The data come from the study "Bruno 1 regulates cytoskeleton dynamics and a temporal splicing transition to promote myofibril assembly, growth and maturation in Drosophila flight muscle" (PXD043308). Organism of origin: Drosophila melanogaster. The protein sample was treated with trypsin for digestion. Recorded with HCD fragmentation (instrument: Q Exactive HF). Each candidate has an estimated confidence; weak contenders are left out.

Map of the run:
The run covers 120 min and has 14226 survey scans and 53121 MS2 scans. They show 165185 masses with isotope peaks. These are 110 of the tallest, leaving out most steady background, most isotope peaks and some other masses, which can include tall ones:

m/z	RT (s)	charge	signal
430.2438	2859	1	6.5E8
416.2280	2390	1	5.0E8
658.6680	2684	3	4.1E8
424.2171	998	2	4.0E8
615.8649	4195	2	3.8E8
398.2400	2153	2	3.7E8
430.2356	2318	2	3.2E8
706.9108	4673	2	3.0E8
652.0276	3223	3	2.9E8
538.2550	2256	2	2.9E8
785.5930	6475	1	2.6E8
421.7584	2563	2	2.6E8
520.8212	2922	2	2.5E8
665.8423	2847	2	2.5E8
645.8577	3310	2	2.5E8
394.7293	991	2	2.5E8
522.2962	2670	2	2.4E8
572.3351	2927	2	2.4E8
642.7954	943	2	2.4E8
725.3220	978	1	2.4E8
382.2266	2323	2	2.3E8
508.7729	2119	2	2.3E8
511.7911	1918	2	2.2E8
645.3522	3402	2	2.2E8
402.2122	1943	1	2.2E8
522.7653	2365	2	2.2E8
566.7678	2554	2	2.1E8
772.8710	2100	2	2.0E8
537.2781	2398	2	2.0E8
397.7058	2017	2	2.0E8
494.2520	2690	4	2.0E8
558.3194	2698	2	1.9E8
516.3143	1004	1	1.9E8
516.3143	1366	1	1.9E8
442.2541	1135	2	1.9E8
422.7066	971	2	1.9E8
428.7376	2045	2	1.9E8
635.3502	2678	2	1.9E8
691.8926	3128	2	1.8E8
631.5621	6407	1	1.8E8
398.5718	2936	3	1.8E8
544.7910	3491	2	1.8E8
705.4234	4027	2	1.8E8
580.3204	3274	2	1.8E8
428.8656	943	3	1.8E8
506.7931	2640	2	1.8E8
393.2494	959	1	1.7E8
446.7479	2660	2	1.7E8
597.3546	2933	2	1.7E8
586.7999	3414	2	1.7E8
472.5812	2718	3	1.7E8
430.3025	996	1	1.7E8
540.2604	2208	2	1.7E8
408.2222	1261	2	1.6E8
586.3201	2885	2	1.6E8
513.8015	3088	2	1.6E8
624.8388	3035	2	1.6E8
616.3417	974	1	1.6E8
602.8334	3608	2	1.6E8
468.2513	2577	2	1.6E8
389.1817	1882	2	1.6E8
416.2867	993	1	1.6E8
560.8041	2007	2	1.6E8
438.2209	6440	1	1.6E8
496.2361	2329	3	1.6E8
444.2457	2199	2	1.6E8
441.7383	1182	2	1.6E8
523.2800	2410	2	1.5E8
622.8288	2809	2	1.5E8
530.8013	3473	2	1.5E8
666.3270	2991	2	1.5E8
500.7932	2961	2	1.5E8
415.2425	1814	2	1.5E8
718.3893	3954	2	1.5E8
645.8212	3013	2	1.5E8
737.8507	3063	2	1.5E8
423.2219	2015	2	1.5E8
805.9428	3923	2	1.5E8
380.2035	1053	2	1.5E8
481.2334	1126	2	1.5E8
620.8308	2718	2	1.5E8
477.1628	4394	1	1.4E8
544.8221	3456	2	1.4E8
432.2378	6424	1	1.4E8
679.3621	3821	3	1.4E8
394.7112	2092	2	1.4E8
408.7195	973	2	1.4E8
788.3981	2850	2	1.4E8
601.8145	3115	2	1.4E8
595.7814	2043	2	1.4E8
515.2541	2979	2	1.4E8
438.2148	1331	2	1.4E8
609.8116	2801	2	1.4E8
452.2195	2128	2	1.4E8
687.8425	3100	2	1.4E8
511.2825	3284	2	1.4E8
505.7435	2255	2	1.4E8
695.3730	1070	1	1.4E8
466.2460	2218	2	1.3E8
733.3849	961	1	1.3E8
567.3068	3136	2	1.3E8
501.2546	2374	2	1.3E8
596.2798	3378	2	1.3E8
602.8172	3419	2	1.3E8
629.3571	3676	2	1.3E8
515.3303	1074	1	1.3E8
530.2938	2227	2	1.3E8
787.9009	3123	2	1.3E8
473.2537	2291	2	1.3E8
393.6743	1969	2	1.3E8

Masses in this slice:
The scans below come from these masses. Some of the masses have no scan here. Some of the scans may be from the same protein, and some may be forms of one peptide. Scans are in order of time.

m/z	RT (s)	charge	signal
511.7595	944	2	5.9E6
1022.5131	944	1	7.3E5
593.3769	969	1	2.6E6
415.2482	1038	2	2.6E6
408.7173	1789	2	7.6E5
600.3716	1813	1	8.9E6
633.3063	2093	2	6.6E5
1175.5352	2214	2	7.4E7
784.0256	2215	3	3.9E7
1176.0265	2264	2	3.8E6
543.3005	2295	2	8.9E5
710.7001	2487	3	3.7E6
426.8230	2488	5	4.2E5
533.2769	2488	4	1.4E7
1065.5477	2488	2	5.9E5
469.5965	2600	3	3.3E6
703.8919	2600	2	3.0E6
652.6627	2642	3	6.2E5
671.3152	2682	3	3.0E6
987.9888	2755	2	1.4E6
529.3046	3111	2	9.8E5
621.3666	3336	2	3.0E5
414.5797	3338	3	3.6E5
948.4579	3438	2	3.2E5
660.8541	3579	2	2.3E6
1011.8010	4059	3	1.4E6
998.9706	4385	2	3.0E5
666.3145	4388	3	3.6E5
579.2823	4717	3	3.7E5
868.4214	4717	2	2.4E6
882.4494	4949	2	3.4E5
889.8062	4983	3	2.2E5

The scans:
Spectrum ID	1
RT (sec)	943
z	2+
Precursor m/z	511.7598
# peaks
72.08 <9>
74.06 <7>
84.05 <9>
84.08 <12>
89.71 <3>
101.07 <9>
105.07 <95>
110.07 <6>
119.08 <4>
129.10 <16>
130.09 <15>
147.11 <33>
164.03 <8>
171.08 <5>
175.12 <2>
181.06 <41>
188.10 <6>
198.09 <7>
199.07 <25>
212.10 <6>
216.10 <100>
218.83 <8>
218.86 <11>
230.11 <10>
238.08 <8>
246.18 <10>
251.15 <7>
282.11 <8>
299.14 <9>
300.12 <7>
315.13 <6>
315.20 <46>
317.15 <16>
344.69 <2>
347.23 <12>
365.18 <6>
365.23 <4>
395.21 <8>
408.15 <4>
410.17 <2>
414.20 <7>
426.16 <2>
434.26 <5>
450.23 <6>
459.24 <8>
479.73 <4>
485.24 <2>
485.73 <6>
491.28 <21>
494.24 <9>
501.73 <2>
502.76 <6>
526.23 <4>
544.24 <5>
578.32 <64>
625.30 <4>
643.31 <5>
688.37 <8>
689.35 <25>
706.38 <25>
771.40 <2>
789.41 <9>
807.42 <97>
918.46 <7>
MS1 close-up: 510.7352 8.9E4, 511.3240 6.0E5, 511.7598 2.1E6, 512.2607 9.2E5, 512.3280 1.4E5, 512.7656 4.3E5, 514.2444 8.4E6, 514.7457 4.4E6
Annotation:
  147.11 y1 +K
  246.18 y2 +V
  347.23 y3 +T
  434.26 y4 +S
  491.28 y5 +G
  578.32 y6 +S
  706.38 y7 +Q
  807.42 y8 +T
  216.10 b2 +SQ
  317.15 b3 +T
  129.10 y1-H2O
  130.09 y1-NH3
  688.37 y7-H2O
  689.35 y7-NH3
  344.69 y7-H2O^2
  789.41 y8-H2O
  395.21 y8-H2O^2
  918.46 y9-NH3
  459.24 y9-H2O^2
  198.09 b2-H2O
  199.07 b2-NH3
  299.14 b3-H2O
  300.12 b3-NH3
  188.10 a2
  502.76 p-H2O^2
  212.10 QT-H2O internal
  230.11 QT internal
  72.08 imm V
  74.06 imm T
  84.05 imm Q-NH3
  84.08 imm K-NH3
  101.07 imm Q
Proposed peptides:
* SQTQSGSTVK: 0.99

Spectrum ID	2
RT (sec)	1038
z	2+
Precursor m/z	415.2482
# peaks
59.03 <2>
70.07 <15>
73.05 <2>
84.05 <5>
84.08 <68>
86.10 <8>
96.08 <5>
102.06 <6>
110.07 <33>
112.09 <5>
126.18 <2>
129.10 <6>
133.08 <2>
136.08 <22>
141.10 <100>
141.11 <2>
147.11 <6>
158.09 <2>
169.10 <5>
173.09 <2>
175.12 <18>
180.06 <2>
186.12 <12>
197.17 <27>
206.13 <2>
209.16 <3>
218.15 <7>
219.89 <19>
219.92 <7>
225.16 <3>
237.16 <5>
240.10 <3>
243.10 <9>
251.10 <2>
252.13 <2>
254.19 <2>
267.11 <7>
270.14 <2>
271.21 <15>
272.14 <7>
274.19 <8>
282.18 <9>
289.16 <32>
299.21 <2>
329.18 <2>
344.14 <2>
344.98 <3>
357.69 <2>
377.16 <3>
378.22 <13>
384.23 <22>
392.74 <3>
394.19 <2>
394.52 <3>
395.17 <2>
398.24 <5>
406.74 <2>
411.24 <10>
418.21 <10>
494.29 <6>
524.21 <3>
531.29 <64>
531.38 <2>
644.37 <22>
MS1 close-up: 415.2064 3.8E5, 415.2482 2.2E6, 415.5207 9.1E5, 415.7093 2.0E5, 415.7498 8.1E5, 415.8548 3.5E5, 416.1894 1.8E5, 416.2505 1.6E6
Annotation:
  175.12 y1 +R
  418.21 y3 +DQ
  531.29 y4 +L
  299.21 b3 +KAV
  158.09 y1-NH3
  282.18 b3-NH3
  271.21 a3
  406.74 p-NH3^2
  84.05 imm Q-NH3
  84.08 imm K-NH3
  86.10 imm L/I
  112.09 imm R-NH3
Proposed peptides:
* KAVLDQR: 0.30
* something unlisted: 0.70

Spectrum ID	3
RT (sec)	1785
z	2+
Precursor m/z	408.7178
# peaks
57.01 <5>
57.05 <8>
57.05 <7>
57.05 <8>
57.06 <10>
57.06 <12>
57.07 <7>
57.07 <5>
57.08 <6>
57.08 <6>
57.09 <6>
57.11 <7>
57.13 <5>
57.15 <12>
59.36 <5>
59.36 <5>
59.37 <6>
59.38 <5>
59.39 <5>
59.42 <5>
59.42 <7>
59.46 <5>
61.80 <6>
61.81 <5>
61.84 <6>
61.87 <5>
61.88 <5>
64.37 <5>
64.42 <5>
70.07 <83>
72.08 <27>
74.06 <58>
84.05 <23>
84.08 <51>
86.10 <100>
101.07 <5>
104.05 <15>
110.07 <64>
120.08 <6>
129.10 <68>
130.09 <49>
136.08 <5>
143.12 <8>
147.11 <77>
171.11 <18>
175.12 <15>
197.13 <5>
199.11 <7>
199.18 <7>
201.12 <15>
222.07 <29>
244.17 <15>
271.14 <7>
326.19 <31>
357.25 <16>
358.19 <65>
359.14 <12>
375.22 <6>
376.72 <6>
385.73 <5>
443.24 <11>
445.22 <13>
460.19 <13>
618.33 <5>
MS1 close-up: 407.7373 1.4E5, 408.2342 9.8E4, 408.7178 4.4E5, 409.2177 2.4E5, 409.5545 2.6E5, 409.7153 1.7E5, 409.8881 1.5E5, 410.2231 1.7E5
Annotation:
  147.11 y1 +K
  357.25 y3 +PI
  618.33 y5 +M(+15.99)N
  358.19 y6^2 +P
  199.11 b2 +TP
  460.19 b4 +M(+15.99)N
  129.10 y1-H2O
  130.09 y1-NH3
  326.19 y6-CH4SO^2
  74.06 a1
  171.11 a2
  376.72 p-CH4SO^2
  70.07 imm P
  84.08 imm K-NH3
  86.10 imm L/I
  104.05 imm M
Proposed peptides:
* TPM(+15.99)NPIK: 0.95

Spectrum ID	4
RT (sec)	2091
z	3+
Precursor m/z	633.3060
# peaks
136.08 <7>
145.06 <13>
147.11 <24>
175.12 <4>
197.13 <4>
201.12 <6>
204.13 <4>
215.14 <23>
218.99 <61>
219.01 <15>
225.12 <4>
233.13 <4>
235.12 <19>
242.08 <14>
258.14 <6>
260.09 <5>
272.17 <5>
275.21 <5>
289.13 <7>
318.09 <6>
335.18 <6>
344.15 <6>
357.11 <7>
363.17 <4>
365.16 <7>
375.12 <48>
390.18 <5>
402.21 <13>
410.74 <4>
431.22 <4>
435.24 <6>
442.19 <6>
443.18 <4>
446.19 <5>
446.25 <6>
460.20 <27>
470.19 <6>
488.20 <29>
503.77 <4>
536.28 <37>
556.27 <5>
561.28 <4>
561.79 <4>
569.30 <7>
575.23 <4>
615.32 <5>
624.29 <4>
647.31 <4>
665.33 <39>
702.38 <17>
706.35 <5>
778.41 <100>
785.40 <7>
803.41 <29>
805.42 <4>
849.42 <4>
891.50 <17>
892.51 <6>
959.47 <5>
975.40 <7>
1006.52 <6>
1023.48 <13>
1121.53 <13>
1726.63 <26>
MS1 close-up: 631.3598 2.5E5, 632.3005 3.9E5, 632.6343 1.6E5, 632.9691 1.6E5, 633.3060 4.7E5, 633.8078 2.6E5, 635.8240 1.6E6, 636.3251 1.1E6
Annotation: none made
Proposed peptides: unidentified

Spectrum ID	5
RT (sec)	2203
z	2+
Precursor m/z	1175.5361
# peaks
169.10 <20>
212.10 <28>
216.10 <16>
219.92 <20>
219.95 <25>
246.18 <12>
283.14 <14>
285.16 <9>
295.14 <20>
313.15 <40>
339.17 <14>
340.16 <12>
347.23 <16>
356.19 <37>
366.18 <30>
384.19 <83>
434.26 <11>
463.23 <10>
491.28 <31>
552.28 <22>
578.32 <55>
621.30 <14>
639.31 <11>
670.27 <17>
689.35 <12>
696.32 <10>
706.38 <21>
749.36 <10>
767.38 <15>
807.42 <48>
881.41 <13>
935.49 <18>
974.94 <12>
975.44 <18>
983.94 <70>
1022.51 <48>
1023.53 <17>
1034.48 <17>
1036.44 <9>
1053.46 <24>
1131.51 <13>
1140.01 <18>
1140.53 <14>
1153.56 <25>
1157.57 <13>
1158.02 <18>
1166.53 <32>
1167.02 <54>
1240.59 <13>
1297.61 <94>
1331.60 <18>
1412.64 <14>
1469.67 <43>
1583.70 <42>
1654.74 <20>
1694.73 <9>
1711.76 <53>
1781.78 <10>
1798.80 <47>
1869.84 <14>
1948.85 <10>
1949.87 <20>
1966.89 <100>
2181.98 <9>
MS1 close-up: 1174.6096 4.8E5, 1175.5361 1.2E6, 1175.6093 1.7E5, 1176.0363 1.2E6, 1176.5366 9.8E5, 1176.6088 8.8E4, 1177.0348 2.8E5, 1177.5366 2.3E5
Relative to scan 1, this peptide measures about 1327.55 Da heavier. Shared peaks include that scan's y2, y3, y4, y5, y6, y7 and y8.
Annotation:
  246.18 y2 +VK
  347.23 y3 +T
  434.26 y4 +S
  491.28 y5 +G
  578.32 y6 +S
  706.38 y7 +Q
  807.42 y8 +T
  935.49 y9 +Q
  1022.51 y10 +S
  1153.56 y11 +M
  1240.59 y12 +S
  1297.61 y13 +G
  1412.64 y14 +D
  1469.67 y15 +G
  1583.70 y16 +N
  1654.74 y17 +A
  1711.76 y18 +G
  1798.80 y19 +S
  1869.84 y20 +A
  1966.89 y21 +P
  983.94 y21^2
  1034.48 y22^2 +T
  2181.98 y23 +N
  1140.01 y24^2 +P
  169.10 b2 +AP
  283.14 b3 +N
  384.19 b4 +T
  552.28 b6 +PA
  639.31 b7 +S
  696.32 b8 +G
  767.38 b9 +A
  881.41 b10 +N
  1053.46 b12 +GD
  689.35 y7-NH3
  1694.73 y18-NH3
  1781.78 y19-NH3
  1948.85 y21-H2O
  1949.87 y21-NH3
  974.94 y21-H2O^2
  975.44 y21-NH3^2
  1131.51 y24-NH3^2
  366.18 b4-H2O
  463.23 b5-H2O
  621.30 b7-H2O
  749.36 b9-H2O
  1036.44 b12-NH3
  356.19 a4
  1166.53 p-H2O^2
  1167.02 p-NH3^2
  212.10 PN internal
  216.10 NT internal
  295.14 PNT-H2O internal
  313.15 PNT internal
Proposed peptides:
* APNTPASGANGDGSMSQTQSGSTVK: 0.99

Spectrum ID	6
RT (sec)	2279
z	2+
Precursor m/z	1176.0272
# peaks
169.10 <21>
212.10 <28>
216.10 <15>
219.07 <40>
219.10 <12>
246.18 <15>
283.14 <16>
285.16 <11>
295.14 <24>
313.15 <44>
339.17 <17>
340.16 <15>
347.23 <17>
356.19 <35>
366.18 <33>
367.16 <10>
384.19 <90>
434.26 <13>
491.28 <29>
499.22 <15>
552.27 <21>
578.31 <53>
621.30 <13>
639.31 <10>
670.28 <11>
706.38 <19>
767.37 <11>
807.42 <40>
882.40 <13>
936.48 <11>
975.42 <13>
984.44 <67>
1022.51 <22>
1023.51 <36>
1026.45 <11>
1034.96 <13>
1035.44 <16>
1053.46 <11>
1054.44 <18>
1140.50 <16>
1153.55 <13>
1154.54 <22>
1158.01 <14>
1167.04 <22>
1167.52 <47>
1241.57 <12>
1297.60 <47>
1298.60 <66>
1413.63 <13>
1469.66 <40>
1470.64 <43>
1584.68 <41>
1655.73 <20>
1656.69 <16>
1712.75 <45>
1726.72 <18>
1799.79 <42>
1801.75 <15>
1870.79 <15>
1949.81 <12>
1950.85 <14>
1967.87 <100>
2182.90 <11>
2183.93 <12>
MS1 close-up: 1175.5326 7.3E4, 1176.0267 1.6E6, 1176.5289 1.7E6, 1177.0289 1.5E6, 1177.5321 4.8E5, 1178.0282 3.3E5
Relative to scan 5, this peptide measures about 0.98 Da heavier. Shared peaks include that scan's b12, y2, y3, y4, y5, y6, y7 and y8. Moved by the same mass: scan 5's y9 to 936.48, y10 to 1023.51, y11 to 1154.54, y12 to 1241.57, y13 to 1298.60.
Annotation:
  246.18 y2 +VK
  347.23 y3 +T
  434.26 y4 +S
  491.28 y5 +G
  578.31 y6 +S
  706.38 y7 +Q
  807.42 y8 +T
  936.48 y9 +Q(+0.98)
  1023.51 y10 +S
  1154.54 y11 +M
  1241.57 y12 +S
  1298.60 y13 +G
  1413.63 y14 +D
  1470.64 y15 +G
  1584.68 y16 +N
  1655.73 y17 +A
  1712.75 y18 +G
  1799.79 y19 +S
  1870.79 y20 +A
  1967.87 y21 +P
  984.44 y21^2
  1034.96 y22^2 +T
  1140.50 y24^2 +PN
  169.10 b2 +AP
  283.14 b3 +N
  384.19 b4 +T
  552.27 b6 +PA
  639.31 b7 +S
  767.37 b9 +GA
  1053.46 b12 +NGD
  1950.85 y21-NH3
  975.42 y21-H2O^2
  1026.45 y22-NH3^2
  366.18 b4-H2O
  367.16 b4-NH3
  621.30 b7-H2O
  1035.44 b12-H2O
  356.19 a4
  1167.04 p-H2O^2
  1167.52 p-NH3^2
  212.10 PN internal
  216.10 NT internal
  295.14 PNT-H2O internal
  313.15 PNT internal
Proposed peptides:
* APNTPASGANGDGSMSQ(+0.98)TQSGSTVK: 0.65
* APNTPASGAN(+0.98)GDGSMSQTQSGSTVK: 0.30
The site of the modification is ambiguous.

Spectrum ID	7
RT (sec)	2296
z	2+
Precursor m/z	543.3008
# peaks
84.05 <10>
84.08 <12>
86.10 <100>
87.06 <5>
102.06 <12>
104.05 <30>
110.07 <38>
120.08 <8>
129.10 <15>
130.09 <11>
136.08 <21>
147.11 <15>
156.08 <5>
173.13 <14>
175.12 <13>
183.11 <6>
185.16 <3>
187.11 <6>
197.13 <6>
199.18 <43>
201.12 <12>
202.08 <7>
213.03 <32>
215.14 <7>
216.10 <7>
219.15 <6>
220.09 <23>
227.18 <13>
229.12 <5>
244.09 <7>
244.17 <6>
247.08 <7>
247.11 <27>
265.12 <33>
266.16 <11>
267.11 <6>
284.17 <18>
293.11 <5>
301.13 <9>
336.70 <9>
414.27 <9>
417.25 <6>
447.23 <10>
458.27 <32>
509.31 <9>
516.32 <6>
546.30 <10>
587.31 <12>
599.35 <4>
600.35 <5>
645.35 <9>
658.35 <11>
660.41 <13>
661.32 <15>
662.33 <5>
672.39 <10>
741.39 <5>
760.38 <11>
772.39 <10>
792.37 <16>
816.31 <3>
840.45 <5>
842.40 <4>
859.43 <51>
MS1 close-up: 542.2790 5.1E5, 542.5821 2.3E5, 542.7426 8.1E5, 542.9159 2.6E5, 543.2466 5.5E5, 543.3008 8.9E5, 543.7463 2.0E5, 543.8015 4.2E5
Annotation:
  175.12 y1 +R
  458.27 y4 +PVS
  587.31 y5 +E
  658.35 y6 +A
  772.39 y7 +N
  859.43 y8 +S
  227.18 b2 +LL
  842.40 y8-NH3
  199.18 a2
  84.05 imm E-H2O
  86.10 imm L/I
  87.06 imm N
  102.06 imm E
Proposed peptides:
* LLSNAEPVSR: 0.99

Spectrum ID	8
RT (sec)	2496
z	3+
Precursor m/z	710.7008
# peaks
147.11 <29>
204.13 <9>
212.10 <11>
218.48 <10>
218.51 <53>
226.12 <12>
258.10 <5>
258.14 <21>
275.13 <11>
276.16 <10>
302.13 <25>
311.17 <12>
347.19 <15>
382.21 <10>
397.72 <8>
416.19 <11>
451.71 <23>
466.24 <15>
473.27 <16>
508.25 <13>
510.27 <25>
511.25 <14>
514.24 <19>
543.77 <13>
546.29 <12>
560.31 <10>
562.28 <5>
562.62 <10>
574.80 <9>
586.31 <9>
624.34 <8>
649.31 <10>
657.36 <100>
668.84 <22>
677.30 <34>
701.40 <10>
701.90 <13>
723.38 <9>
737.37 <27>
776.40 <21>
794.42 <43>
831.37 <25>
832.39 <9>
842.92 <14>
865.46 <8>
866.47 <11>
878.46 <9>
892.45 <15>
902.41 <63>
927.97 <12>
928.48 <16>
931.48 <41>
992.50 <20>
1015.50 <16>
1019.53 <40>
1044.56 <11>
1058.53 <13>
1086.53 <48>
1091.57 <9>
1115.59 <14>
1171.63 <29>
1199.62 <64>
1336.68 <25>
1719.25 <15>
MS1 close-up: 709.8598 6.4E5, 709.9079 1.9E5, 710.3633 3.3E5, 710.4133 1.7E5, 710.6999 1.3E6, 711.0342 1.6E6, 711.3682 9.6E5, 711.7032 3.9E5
Annotation:
  147.11 y1 +K
  276.16 y2 +E
  347.19 y3 +A
  560.31 y5 +NV
  657.36 y6 +P
  794.42 y7 +H
  397.72 y7^2
  931.48 y8 +H
  466.24 y8^2
  1044.56 y9 +I
  1115.59 y10 +A
  514.24 b4
  677.30 b5 +Y
  831.37 b7 +PG
  416.19 b7^2
  902.41 b8 +A
  451.71 b8^2
  1015.50 b9 +I
  508.25 b9^2
  1086.53 b10 +A
  543.77 b10^2
  1199.62 b11 +I
  1336.68 b12 +H
  668.84 b12^2
  737.37 b13^2 +H
  842.92 b15^2 +PN
  892.45 b16^2 +V
  927.97 b17^2 +A
  992.50 b18^2 +E
  258.14 y2-H2O
  776.40 y7-H2O
  649.31 a5
  1058.53 a10
  1171.63 a11
  212.10 PN internal
  226.12 PGA internal
  275.13 HH internal
  311.17 PNV internal
  382.21 PNVA internal
  511.25 PNVAE internal
  928.48 b17^2+i
Proposed peptides:
* RDQNYPGAIAIHHPNVAEK: 0.99

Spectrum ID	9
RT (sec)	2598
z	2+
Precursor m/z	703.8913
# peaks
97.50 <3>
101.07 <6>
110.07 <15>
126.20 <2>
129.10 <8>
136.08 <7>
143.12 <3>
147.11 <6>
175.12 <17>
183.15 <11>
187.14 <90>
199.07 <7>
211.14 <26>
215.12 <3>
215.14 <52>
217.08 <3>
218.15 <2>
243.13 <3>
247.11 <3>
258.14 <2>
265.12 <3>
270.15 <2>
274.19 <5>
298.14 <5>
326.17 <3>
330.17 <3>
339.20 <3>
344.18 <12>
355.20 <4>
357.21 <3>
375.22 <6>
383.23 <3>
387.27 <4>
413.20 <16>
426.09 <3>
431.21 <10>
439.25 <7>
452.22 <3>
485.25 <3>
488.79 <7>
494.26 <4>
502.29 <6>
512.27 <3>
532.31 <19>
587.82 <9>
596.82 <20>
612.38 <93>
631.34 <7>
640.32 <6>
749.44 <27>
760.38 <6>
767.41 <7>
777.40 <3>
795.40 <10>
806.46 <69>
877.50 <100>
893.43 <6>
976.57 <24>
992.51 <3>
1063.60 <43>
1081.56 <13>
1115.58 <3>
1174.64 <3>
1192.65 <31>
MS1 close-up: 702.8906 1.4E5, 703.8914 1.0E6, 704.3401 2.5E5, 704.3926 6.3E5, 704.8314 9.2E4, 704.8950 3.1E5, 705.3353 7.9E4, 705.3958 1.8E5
Annotation:
  175.12 y1 +R
  274.19 y2 +V
  387.27 y3 +I
  612.38 y5 +PQ
  749.44 y6 +H
  375.22 y6^2
  806.46 y7 +G
  877.50 y8 +A
  439.25 y8^2
  976.57 y9 +V
  488.79 y9^2
  1063.60 y10 +S
  532.31 y10^2
  1192.65 y11 +E
  596.82 y11^2
  215.14 b2 +TL
  344.18 b3 +E
  431.21 b4 +S
  795.40 b8
  1174.64 y11-H2O
  587.82 y11-H2O^2
  326.17 b3-H2O
  413.20 b4-H2O
  512.27 b5-H2O
  640.32 b7-H2O
  1115.58 b11-H2O
  187.14 a2
  767.41 a8
  199.07 ES-H2O internal
  217.08 ES internal
  243.13 LE internal
  258.14 SVA internal
  330.17 LES internal
  339.20 PQI internal
  101.07 imm Q
  110.07 imm H
Proposed peptides:
* TLESVAGHPQIVR: 0.99

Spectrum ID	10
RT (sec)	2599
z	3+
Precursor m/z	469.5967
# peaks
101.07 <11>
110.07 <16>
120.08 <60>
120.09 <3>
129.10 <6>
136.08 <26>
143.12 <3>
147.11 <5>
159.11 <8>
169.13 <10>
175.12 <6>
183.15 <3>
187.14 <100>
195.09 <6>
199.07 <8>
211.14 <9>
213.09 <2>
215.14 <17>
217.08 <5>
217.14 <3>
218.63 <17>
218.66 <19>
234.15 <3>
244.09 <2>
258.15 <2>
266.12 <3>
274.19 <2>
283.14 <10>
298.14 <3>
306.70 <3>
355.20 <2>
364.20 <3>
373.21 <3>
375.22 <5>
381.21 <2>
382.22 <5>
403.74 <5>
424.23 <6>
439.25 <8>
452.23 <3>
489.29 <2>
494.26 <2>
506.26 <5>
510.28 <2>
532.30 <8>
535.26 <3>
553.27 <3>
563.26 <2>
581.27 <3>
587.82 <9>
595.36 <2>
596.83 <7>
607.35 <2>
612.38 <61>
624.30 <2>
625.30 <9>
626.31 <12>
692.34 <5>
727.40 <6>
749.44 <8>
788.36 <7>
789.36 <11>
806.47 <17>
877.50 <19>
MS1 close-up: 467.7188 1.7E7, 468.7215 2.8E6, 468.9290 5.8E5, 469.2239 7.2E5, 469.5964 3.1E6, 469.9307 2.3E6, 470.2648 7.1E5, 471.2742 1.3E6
Same neutral mass as scan 9, in a different charge state and at about the same time. Recurring here: that scan's y5, y6, y6^2, y7, y8, y8^2, y10^2 and y11^2.
Annotation:
  175.12 y1 +R
  274.19 y2 +V
  612.38 y5 +PQI
  306.70 y5^2
  749.44 y6 +H
  375.22 y6^2
  806.47 y7 +G
  403.74 y7^2
  877.50 y8 +A
  439.25 y8^2
  532.30 y10^2 +SV
  596.83 y11^2 +E
  215.14 b2 +TL
  595.36 y5-NH3
  587.82 y11-H2O^2
  187.14 a2
  195.09 GH internal
  199.07 ES-H2O internal
  217.08 ES internal
  258.15 SVA internal
  266.12 AGH internal
  101.07 imm Q
  110.07 imm H
Proposed peptides:
* TLESVAGHPQIVR: 0.99

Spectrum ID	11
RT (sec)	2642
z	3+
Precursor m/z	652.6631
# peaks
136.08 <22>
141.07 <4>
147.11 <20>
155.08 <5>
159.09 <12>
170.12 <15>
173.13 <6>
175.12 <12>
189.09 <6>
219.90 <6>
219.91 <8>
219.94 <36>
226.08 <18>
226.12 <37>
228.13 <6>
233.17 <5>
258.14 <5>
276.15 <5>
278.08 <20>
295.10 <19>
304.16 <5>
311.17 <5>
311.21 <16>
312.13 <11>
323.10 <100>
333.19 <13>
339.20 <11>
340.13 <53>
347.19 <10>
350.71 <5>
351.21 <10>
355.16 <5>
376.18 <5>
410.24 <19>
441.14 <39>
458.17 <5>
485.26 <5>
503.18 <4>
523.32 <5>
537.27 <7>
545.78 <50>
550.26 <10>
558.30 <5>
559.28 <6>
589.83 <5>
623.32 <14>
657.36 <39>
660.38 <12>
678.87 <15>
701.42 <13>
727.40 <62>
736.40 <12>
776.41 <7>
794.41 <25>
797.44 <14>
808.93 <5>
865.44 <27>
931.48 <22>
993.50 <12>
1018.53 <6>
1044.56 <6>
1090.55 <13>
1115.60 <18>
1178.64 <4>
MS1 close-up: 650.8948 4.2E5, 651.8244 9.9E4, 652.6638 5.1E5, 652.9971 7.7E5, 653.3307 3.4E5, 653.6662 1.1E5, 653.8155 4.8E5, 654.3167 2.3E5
Relative to scan 8, this peptide measures about 174.11 Da lighter. Shared peaks include scan 8's y1, y2, y3, y6, y7, y8, y9 and y10. Moved by the same mass: scan 8's b4 to 340.13 (b3 here), b5 to 503.18 (b4 here).
Annotation:
  147.11 y1 +K
  276.15 y2 +E
  347.19 y3 +A
  657.36 y6 +PNV
  794.41 y7 +H
  931.48 y8 +H
  1044.56 y9 +I
  1115.60 y10 +A
  558.30 y10^2
  678.87 y13^2 +GAI
  727.40 y14^2 +P
  808.93 y15^2 +Y
  226.08 b2 +D(-18.01)Q
  340.13 b3 +N
  503.18 b4 +Y
  258.14 y2-H2O
  776.41 y7-H2O
  323.10 b3-NH3
  312.13 a3
  155.08 PG internal
  226.12 PGA internal
  311.17 PNV internal
  339.20 PGAI internal
  410.24 PGAIA internal
  485.26 IHHP internal
  523.32 PGAIAI internal
  136.08 imm Y
Proposed peptides:
* D(-18.01)QNYPGAIAIHHPNVAEK: 0.90

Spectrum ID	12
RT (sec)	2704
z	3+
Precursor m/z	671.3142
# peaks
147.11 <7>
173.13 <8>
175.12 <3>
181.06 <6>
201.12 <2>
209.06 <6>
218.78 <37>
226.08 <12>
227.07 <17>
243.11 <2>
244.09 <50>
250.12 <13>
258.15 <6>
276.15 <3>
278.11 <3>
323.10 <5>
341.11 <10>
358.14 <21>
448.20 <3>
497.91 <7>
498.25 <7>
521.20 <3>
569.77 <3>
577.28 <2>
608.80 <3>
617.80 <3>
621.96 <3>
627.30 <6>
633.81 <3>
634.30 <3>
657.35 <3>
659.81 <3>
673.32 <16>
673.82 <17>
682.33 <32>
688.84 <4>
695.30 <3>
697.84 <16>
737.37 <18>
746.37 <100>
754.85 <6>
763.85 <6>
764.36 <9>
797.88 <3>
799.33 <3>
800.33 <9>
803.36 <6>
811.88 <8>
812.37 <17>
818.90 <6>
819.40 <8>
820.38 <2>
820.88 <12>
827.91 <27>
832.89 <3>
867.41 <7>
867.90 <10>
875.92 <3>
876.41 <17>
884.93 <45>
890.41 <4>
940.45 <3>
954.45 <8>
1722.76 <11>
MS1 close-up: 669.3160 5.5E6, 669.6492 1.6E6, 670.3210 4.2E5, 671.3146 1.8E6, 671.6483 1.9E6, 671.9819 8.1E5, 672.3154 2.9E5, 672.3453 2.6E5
Annotation:
  147.11 y1 +K
  695.30 y6
  577.28 y10^2
  633.81 y11^2 +I
  697.84 y13^2 +GA
  746.37 y14^2 +P
  827.91 y15^2 +Y
  884.93 y16^2 +N
  244.09 b2 +DQ
  358.14 b3 +N
  521.20 b4 +Y
  688.84 y13-H2O^2
  737.37 y14-H2O^2
  818.90 y15-H2O^2
  819.40 y15-NH3^2
  875.92 y16-H2O^2
  876.41 y16-NH3^2
  940.45 y17-NH3^2
  226.08 b2-H2O
  227.07 b2-NH3
  341.11 b3-NH3
  243.11 QN internal
  250.12 NY-CO internal
  278.11 NY internal
Proposed peptides:
* DQNYPGAIAIHHPNVAEK with a calcium ion in place of two protons (+37.947 Da) (unlocalised): 0.40
* something unlisted: 0.60

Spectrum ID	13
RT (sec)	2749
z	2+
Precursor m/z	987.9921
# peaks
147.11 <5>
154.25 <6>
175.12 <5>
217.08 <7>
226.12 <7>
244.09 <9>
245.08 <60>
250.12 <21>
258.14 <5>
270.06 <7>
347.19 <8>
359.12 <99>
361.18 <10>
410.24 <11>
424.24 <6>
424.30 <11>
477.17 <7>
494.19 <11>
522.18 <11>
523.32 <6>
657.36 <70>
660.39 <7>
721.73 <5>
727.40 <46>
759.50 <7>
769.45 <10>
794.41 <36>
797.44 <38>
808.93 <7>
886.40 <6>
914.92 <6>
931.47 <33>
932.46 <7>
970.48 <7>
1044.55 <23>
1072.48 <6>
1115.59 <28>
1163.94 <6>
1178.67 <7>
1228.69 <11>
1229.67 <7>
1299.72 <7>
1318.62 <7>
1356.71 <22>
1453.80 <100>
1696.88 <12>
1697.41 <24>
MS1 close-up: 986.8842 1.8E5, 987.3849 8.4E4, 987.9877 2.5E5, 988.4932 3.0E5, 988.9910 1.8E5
Relative to scan 11, the neutral mass is about 19.00 Da heavier. Shared peaks include that scan's y3, y6, y7, y8, y9, y10, y14^2 and y15^2. Shifted by that mass: scan 11's b2 to 245.08, b3 to 359.12, b4 to 522.18.
Annotation:
  147.11 y1 +K
  347.19 y3 +AE
  657.36 y6 +PNV
  794.41 y7 +H
  931.47 y8 +H
  1044.55 y9 +I
  1115.59 y10 +A
  1228.69 y11 +I
  1299.72 y12 +A
  1356.71 y13 +G
  1453.80 y14 +P
  727.40 y14^2
  808.93 y15^2 +Y
  245.08 b2 +DQ(+0.98)
  359.12 b3 +N
  522.18 b4 +Y
  1318.62 b12
  914.92 b17^2
  258.14 y2-H2O
  217.08 a2
  494.19 a4
  226.12 PGA internal
  244.09 Q(+0.98)N internal
  410.24 PGAIA internal
  523.32 PGAIAI internal
Proposed peptides:
* DQ(+0.98)NYPGAIAIHHPNVAEK: 0.75
* DQN(+0.98)YPGAIAIHHPNVAEK: 0.20
The site of the modification is ambiguous.

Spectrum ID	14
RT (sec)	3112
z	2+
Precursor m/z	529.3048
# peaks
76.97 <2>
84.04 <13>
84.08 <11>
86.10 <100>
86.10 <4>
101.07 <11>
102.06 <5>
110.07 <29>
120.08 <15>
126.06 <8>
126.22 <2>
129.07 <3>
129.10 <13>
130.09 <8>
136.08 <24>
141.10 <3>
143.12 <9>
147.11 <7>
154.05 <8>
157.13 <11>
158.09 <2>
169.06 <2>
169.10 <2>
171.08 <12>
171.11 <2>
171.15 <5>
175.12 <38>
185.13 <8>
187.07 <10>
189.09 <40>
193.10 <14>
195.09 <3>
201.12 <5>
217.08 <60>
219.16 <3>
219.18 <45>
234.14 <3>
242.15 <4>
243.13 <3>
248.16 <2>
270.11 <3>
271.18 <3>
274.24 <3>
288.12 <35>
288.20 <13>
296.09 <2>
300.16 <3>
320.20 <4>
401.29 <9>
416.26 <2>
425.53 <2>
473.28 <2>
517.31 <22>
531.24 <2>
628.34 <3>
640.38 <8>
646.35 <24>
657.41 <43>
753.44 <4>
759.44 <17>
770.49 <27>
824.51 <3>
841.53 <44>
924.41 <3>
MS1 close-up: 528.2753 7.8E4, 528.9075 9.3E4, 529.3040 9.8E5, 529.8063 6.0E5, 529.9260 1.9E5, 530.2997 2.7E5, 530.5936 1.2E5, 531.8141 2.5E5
Annotation:
  175.12 y1 +R
  288.20 y2 +L
  401.29 y3 +I
  657.41 y5 +QQ
  770.49 y6 +L
  841.53 y7 +A
  217.08 b2 +SE
  288.12 b3 +A
  158.09 y1-NH3
  271.18 y2-NH3
  640.38 y5-NH3
  270.11 b3-H2O
  189.09 a2
  157.13 AL-CO internal
  185.13 AL internal
  242.15 LQ internal
  84.04 imm E-H2O
  86.10 imm L/I
  101.07 imm Q
  102.06 imm E
Proposed peptides:
* SEALQQILR: 0.99

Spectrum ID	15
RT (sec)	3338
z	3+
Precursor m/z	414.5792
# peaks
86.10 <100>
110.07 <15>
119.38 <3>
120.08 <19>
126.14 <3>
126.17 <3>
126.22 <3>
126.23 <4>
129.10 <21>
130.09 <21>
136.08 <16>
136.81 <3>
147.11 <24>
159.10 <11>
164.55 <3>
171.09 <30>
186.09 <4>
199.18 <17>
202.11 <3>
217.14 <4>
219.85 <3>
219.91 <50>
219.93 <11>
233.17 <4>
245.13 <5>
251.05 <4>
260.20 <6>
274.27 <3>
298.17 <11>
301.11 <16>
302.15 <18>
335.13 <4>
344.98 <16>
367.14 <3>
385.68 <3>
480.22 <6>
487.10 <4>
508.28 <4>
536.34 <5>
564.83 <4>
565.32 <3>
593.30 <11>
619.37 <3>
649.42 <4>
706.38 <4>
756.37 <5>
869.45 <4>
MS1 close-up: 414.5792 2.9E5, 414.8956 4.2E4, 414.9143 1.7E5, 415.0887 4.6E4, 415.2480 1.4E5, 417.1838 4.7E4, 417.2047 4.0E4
Annotation:
  147.11 y1 +K
  260.20 y2 +L
  536.34 y4 +LY
  649.42 y5 +L
  508.28 y8^2 +NDH
  564.83 y9^2 +L
  593.30 b5
  706.38 b6 +L
  129.10 y1-H2O
  130.09 y1-NH3
  199.18 a2
  367.14 NDH internal
  480.22 LNDH internal
  86.10 imm L/I
  110.07 imm H
  136.08 imm Y
Proposed peptides:
* LLNDHLLYLK: 0.99

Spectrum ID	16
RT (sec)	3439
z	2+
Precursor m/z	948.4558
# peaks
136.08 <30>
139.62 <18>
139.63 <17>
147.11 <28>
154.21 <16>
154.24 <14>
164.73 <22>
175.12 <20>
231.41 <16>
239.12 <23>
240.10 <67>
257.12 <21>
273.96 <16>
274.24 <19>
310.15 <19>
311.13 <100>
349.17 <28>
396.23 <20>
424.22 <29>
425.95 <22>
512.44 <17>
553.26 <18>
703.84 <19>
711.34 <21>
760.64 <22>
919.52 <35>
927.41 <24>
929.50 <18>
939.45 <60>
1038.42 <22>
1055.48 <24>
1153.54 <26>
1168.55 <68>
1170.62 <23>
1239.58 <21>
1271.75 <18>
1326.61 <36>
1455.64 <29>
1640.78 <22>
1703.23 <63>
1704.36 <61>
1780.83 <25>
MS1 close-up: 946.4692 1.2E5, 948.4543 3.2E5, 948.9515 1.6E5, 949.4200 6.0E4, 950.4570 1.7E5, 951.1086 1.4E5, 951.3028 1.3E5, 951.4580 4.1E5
Annotation:
  147.11 y1 +K
  349.17 y3 +SD
  711.34 y6 +SQF
  927.41 y8 +ES
  1055.48 y9 +Q
  1168.55 y10 +L
  1239.58 y11 +A
  1326.61 y12 +S
  1455.64 y13 +E
  257.12 b2 +QQ
  1038.42 y9-NH3
  239.12 b2-H2O
  240.10 b2-NH3
  310.15 b3-H2O
  311.13 b3-NH3
  424.22 b4-NH3
  553.26 b5-NH3
  939.45 p-H2O^2
Proposed peptides:
* QQALESALQESSQFSDK: 0.99

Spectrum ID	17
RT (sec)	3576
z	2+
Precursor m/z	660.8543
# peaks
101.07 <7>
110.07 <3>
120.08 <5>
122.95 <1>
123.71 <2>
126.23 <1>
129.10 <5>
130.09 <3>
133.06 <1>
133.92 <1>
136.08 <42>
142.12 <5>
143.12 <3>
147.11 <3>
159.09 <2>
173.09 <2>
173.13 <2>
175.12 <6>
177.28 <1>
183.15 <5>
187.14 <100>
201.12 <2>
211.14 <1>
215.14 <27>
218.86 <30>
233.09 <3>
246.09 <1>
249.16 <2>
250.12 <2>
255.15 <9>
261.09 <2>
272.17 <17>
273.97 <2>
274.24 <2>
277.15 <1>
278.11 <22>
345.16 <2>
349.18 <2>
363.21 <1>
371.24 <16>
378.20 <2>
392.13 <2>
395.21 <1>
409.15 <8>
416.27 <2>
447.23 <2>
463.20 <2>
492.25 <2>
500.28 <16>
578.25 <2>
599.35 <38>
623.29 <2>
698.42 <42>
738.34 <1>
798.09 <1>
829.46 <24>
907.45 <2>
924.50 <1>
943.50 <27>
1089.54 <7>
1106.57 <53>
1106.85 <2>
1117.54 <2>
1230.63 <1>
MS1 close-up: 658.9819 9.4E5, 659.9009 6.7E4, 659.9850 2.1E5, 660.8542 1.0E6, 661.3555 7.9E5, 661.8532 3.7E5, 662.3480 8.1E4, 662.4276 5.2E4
Annotation:
  175.12 y1 +R
  272.17 y2 +P
  371.24 y3 +V
  500.28 y4 +E
  599.35 y5 +V
  698.42 y6 +V
  829.46 y7 +M
  943.50 y8 +N
  1106.57 y9 +Y
  215.14 b2 +TI
  378.20 b3 +Y
  492.25 b4 +N
  623.29 b5 +M
  255.15 y2-NH3
  1089.54 y9-NH3
  187.14 a2
  246.09 NM internal
  249.16 IY-CO internal
  250.12 YN-CO internal
  277.15 IY internal
  278.11 YN internal
  345.16 NMV internal
  409.15 YNM internal
  136.08 imm Y
Proposed peptides:
* TIYNMVVEVPR: 0.99

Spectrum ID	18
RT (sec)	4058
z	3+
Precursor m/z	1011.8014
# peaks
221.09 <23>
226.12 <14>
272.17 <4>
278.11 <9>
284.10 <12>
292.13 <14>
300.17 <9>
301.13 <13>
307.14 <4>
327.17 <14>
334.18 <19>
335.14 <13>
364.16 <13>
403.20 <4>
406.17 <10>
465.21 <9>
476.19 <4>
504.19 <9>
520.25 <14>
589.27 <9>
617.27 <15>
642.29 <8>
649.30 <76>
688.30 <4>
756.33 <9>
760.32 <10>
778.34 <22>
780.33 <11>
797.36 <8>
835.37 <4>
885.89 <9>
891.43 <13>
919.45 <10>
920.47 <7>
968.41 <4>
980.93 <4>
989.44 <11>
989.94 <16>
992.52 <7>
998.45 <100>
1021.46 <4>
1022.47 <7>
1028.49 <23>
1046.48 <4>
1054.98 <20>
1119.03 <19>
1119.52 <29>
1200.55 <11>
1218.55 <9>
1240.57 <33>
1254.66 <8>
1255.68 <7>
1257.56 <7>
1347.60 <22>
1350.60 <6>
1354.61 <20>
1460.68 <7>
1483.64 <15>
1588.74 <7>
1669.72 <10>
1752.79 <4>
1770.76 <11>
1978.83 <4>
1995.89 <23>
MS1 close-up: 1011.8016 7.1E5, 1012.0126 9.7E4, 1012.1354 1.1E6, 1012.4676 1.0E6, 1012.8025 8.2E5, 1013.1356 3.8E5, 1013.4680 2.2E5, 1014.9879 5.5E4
Annotation:
  307.14 y2 +C(+57.02)K
  364.16 y3 +G
  465.21 y4 +T
  649.30 y6 +PS
  778.34 y7 +E
  891.43 y8 +I
  1028.49 y9 +H
  1240.57 y11 +PD
  1354.61 y12 +N
  1483.64 y13 +E
  1669.72 y14 +W
  835.37 y14^2
  1770.76 y15 +T
  885.89 y15^2
  1995.89 y17 +PQ
  998.45 y17^2
  1054.98 y18^2 +L
  1119.03 y20^2 +GA
  1200.55 y21^2 +Y
  1257.56 y22^2 +N
  1350.60 y23^2 +W
  221.09 b2 +GY
  334.18 b3 +I
  520.25 b4 +W
  797.36 b6 +NY
  760.32 y7-H2O
  1752.79 y15-H2O
  1978.83 y17-NH3
  989.44 y17-H2O^2
  989.94 y17-NH3^2
  1046.48 y18-NH3^2
  617.27 b5-NH3
  780.33 b6-NH3
  1021.46 b9-NH3
  1119.52 b19-H2O^2
  226.12 PQ internal
  272.17 IW-CO internal
  278.11 NY internal
  292.13 YGA internal
  300.17 IW internal
  301.13 WN internal
  327.17 PQT internal
  335.14 NYG internal
  406.17 NYGA internal
  642.29 PQTWE internal
  756.33 PQTWEN internal
Proposed peptides:
* GYIWNYGALPQTWENPDHIEPSTGC(+57.02)K: 0.99

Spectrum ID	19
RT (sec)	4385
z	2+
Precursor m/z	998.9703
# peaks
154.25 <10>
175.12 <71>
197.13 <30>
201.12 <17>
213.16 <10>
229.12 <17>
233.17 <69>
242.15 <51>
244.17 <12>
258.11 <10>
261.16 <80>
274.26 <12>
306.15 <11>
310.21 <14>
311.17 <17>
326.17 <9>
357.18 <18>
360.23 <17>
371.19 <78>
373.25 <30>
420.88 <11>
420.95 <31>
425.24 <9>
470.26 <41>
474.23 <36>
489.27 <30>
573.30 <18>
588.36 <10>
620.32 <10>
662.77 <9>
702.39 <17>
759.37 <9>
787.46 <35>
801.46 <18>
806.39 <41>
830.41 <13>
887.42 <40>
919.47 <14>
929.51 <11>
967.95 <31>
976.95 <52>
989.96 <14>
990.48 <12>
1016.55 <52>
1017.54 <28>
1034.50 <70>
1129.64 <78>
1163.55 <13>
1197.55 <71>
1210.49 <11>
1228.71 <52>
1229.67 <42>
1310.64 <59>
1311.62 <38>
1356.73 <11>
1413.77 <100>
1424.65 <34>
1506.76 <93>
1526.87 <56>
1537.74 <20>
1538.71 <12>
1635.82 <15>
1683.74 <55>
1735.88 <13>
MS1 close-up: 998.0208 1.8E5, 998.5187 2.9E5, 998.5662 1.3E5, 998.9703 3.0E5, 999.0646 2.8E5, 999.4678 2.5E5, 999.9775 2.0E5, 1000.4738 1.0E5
Annotation:
  175.12 y1 +R
  306.15 y2 +M
  620.32 y5 +NTV
  806.39 y7 +GE
  919.47 y8 +I
  1034.50 y9 +D
  1163.55 y10 +E
  1424.65 y12 +NF
  1537.74 y13 +L
  573.30 b6
  989.96 p-H2O^2
  990.48 p-NH3^2
Proposed peptides:
* GMGTILNFEDIGENTVMR: 0.90

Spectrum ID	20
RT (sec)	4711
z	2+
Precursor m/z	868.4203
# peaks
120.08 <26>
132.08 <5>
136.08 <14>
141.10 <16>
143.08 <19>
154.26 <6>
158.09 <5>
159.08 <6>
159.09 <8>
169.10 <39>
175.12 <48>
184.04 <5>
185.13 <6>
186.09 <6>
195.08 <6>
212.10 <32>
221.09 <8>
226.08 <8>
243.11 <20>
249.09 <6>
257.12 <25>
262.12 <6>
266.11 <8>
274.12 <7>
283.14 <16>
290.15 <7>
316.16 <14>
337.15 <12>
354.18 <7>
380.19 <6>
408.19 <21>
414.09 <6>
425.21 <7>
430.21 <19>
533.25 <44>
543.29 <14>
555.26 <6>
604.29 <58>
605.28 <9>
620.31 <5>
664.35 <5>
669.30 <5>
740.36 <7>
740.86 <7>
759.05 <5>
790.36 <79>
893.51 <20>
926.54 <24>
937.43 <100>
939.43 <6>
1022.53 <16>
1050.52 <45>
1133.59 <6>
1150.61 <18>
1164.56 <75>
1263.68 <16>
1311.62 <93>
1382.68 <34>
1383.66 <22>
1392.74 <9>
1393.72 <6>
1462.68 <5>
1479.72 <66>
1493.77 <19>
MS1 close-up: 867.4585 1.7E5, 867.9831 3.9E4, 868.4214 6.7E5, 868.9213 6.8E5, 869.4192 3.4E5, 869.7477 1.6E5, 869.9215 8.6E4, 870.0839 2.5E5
Annotation:
  175.12 y1 +R
  290.15 y2 +D
  533.25 y4 +GW
  604.29 y5 +A
  790.36 y6 +W
  937.43 y7 +F
  1050.52 y8 +L
  1164.56 y9 +N
  1311.62 y10 +F
  1382.68 y11 +A
  1479.72 y12 +P
  740.36 y12^2
  143.08 b2 +AA
  257.12 b3 +N
  354.18 b4 +P
  425.21 b5 +A
  158.09 y1-NH3
  1462.68 y12-NH3
  337.15 b4-NH3
  408.19 b5-NH3
  555.26 b6-NH3
  669.30 b7-NH3
  141.10 PA-CO internal
  169.10 PA internal
  186.09 AN internal
  212.10 NP internal
  262.12 FN internal
  283.14 ANP internal
  316.16 PAF internal
  430.21 NPAF internal
  543.29 PAFNL internal
  120.08 imm F
  159.09 imm W
  740.86 y12^2+i
Proposed peptides:
* AANPAFNLFWAGWDR: 0.99

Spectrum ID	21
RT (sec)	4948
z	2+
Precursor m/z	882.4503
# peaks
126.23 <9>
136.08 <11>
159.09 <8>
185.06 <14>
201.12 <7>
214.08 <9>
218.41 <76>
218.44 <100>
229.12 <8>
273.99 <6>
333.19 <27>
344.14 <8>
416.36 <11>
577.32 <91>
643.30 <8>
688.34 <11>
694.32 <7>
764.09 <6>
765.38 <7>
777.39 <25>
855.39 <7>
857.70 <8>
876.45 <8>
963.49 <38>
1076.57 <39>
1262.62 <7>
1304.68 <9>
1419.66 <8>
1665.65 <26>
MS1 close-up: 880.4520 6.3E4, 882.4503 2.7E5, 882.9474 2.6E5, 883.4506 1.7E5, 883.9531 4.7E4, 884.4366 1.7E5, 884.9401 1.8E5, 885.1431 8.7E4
Annotation:
  333.19 y2 +WK
  577.32 y4 +PF
  777.39 y6 +AE
  876.45 y7 +V
  963.49 y8 +S
  1076.57 y9 +L
  1304.68 y11 +DI
  688.34 y5-H2O
  214.08 b3-H2O
  201.12 SL internal
  229.12 LD internal
  344.14 LDD internal
  159.09 imm W
Proposed peptides:
* GSSLDDILSVAEPFWK: 0.90

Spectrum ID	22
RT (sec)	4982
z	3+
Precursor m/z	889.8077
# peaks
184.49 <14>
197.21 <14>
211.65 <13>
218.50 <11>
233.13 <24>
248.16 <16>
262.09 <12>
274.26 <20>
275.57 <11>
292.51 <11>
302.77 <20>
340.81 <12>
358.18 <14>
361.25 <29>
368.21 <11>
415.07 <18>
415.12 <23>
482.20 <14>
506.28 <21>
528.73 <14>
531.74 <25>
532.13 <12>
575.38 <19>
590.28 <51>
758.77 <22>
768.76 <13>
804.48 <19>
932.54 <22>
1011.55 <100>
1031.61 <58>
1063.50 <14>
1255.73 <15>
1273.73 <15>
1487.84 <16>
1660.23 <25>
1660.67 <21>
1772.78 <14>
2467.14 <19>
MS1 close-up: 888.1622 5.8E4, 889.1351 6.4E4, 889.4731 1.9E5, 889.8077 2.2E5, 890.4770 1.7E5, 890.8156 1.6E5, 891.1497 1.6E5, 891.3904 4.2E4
Annotation:
  248.16 y2 +TK
  361.25 y3 +L
  575.38 y5 +TI
  804.48 y7 +TQ
  932.54 y8 +Q
  1031.61 y9 +V
  1273.73 y11 +EL
  262.09 b2 +TC(+57.02)
  1255.73 y11-H2O
  358.18 QTQ internal
Proposed peptides:
* TC(+57.02)TSTVTETVVAAAELVQTQTILTK selected as M+2: 0.90

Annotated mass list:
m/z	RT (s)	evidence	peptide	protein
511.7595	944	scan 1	SQTQSGSTVK	Protease 1 (P15636) of Achromobacter lyticus, a contaminant
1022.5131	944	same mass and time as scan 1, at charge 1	SQTQSGSTVK	Protease 1 (P15636) of Achromobacter lyticus, a contaminant
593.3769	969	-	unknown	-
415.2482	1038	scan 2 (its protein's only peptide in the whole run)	KAVLDQR (only a guess)	Transposase (I7DFE5), if the peptide is right (rests on one peptide)
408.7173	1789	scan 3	TPM(+15.99)NPIK	Nurf-38
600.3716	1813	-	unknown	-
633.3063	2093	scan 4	unknown	-
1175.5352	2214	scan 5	APNTPASGANGDGSMSQTQSGSTVK	Protease 1 (P15636) of Achromobacter lyticus, a contaminant
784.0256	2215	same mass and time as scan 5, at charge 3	APNTPASGANGDGSMSQTQSGSTVK	Protease 1 (P15636) of Achromobacter lyticus, a contaminant
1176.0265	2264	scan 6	APNTPASGANGDGSMSQ(+0.98)TQSGSTVK (site uncertain)	Protease 1 (P15636) of Achromobacter lyticus, a contaminant
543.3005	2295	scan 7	LLSNAEPVSR	shot
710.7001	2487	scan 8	RDQNYPGAIAIHHPNVAEK	Protease 1 (P15636) of Achromobacter lyticus, a contaminant
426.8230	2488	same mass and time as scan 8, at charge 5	RDQNYPGAIAIHHPNVAEK	Protease 1 (P15636) of Achromobacter lyticus, a contaminant
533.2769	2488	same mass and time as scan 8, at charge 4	RDQNYPGAIAIHHPNVAEK	Protease 1 (P15636) of Achromobacter lyticus, a contaminant
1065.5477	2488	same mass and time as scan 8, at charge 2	RDQNYPGAIAIHHPNVAEK	Protease 1 (P15636) of Achromobacter lyticus, a contaminant
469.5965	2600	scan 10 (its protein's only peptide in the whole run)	TLESVAGHPQIVR	bero (rests on one peptide)
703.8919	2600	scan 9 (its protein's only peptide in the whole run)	TLESVAGHPQIVR	bero (rests on one peptide)
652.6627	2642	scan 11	D(-18.01)QNYPGAIAIHHPNVAEK	Protease 1 (P15636) of Achromobacter lyticus, a contaminant
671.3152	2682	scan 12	DQNYPGAIAIHHPNVAEK + a calcium ion in place of two protons (+37.947 Da) (site open) (only a guess)	Protease 1 (P15636) of Achromobacter lyticus, a contaminant, if the peptide is right
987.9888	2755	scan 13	DQ(+0.98)NYPGAIAIHHPNVAEK (site uncertain)	Protease 1 (P15636) of Achromobacter lyticus, a contaminant
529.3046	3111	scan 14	SEALQQILR	UDP-glucuronosyltransferase (D6W4K8)
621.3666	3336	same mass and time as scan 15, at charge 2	LLNDHLLYLK	shot
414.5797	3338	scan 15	LLNDHLLYLK	shot
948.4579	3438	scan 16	QQALESALQESSQFSDK	shot
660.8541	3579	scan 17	TIYNMVVEVPR	Nurf-38
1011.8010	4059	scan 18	GYIWNYGALPQTWENPDHIEPSTGC(+57.02)K	Nurf-38
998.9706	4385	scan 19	GMGTILNFEDIGENTVMR	UDP-glucuronosyltransferase (D6W4K8)
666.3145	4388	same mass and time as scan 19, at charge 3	GMGTILNFEDIGENTVMR	UDP-glucuronosyltransferase (D6W4K8)
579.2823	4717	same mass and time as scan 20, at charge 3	AANPAFNLFWAGWDR	Protease 1 (P15636) of Achromobacter lyticus, a contaminant
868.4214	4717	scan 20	AANPAFNLFWAGWDR	Protease 1 (P15636) of Achromobacter lyticus, a contaminant
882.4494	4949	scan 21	GSSLDDILSVAEPFWK	shot
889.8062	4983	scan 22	TC(+57.02)TSTVTETVVAAAELVQTQTILTK selected as M+2	Akap200

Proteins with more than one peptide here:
- Scans 1, 5, 6, 8, 11, 13 and 20: 5 peptides of Protease 1 (P15636, Achromobacter lyticus), a common contaminant. These scans cover residues 287-311 and 327-360 of its 653 residues. Scan 12 may belong here too.
- Scans 3, 17 and 18: 3 peptides of Inorganic pyrophosphatase (Nurf-38, O77460). These scans cover residues 92-102, 114-120 and 139-164 of its 338 residues.
- Scans 7, 15, 16 and 21: 4 peptides of Short stop, isoform H (shot, A1Z9J3). These scans cover residues 7189-7205, 7301-7316, 7770-7779 and 8339-8348 of its 8805 residues.
- Scans 14 and 19: 2 peptides of UDP-glucuronosyltransferase (CG17323-RA, D6W4K8). These scans cover residues 134-142 and 414-431 of its 530 residues.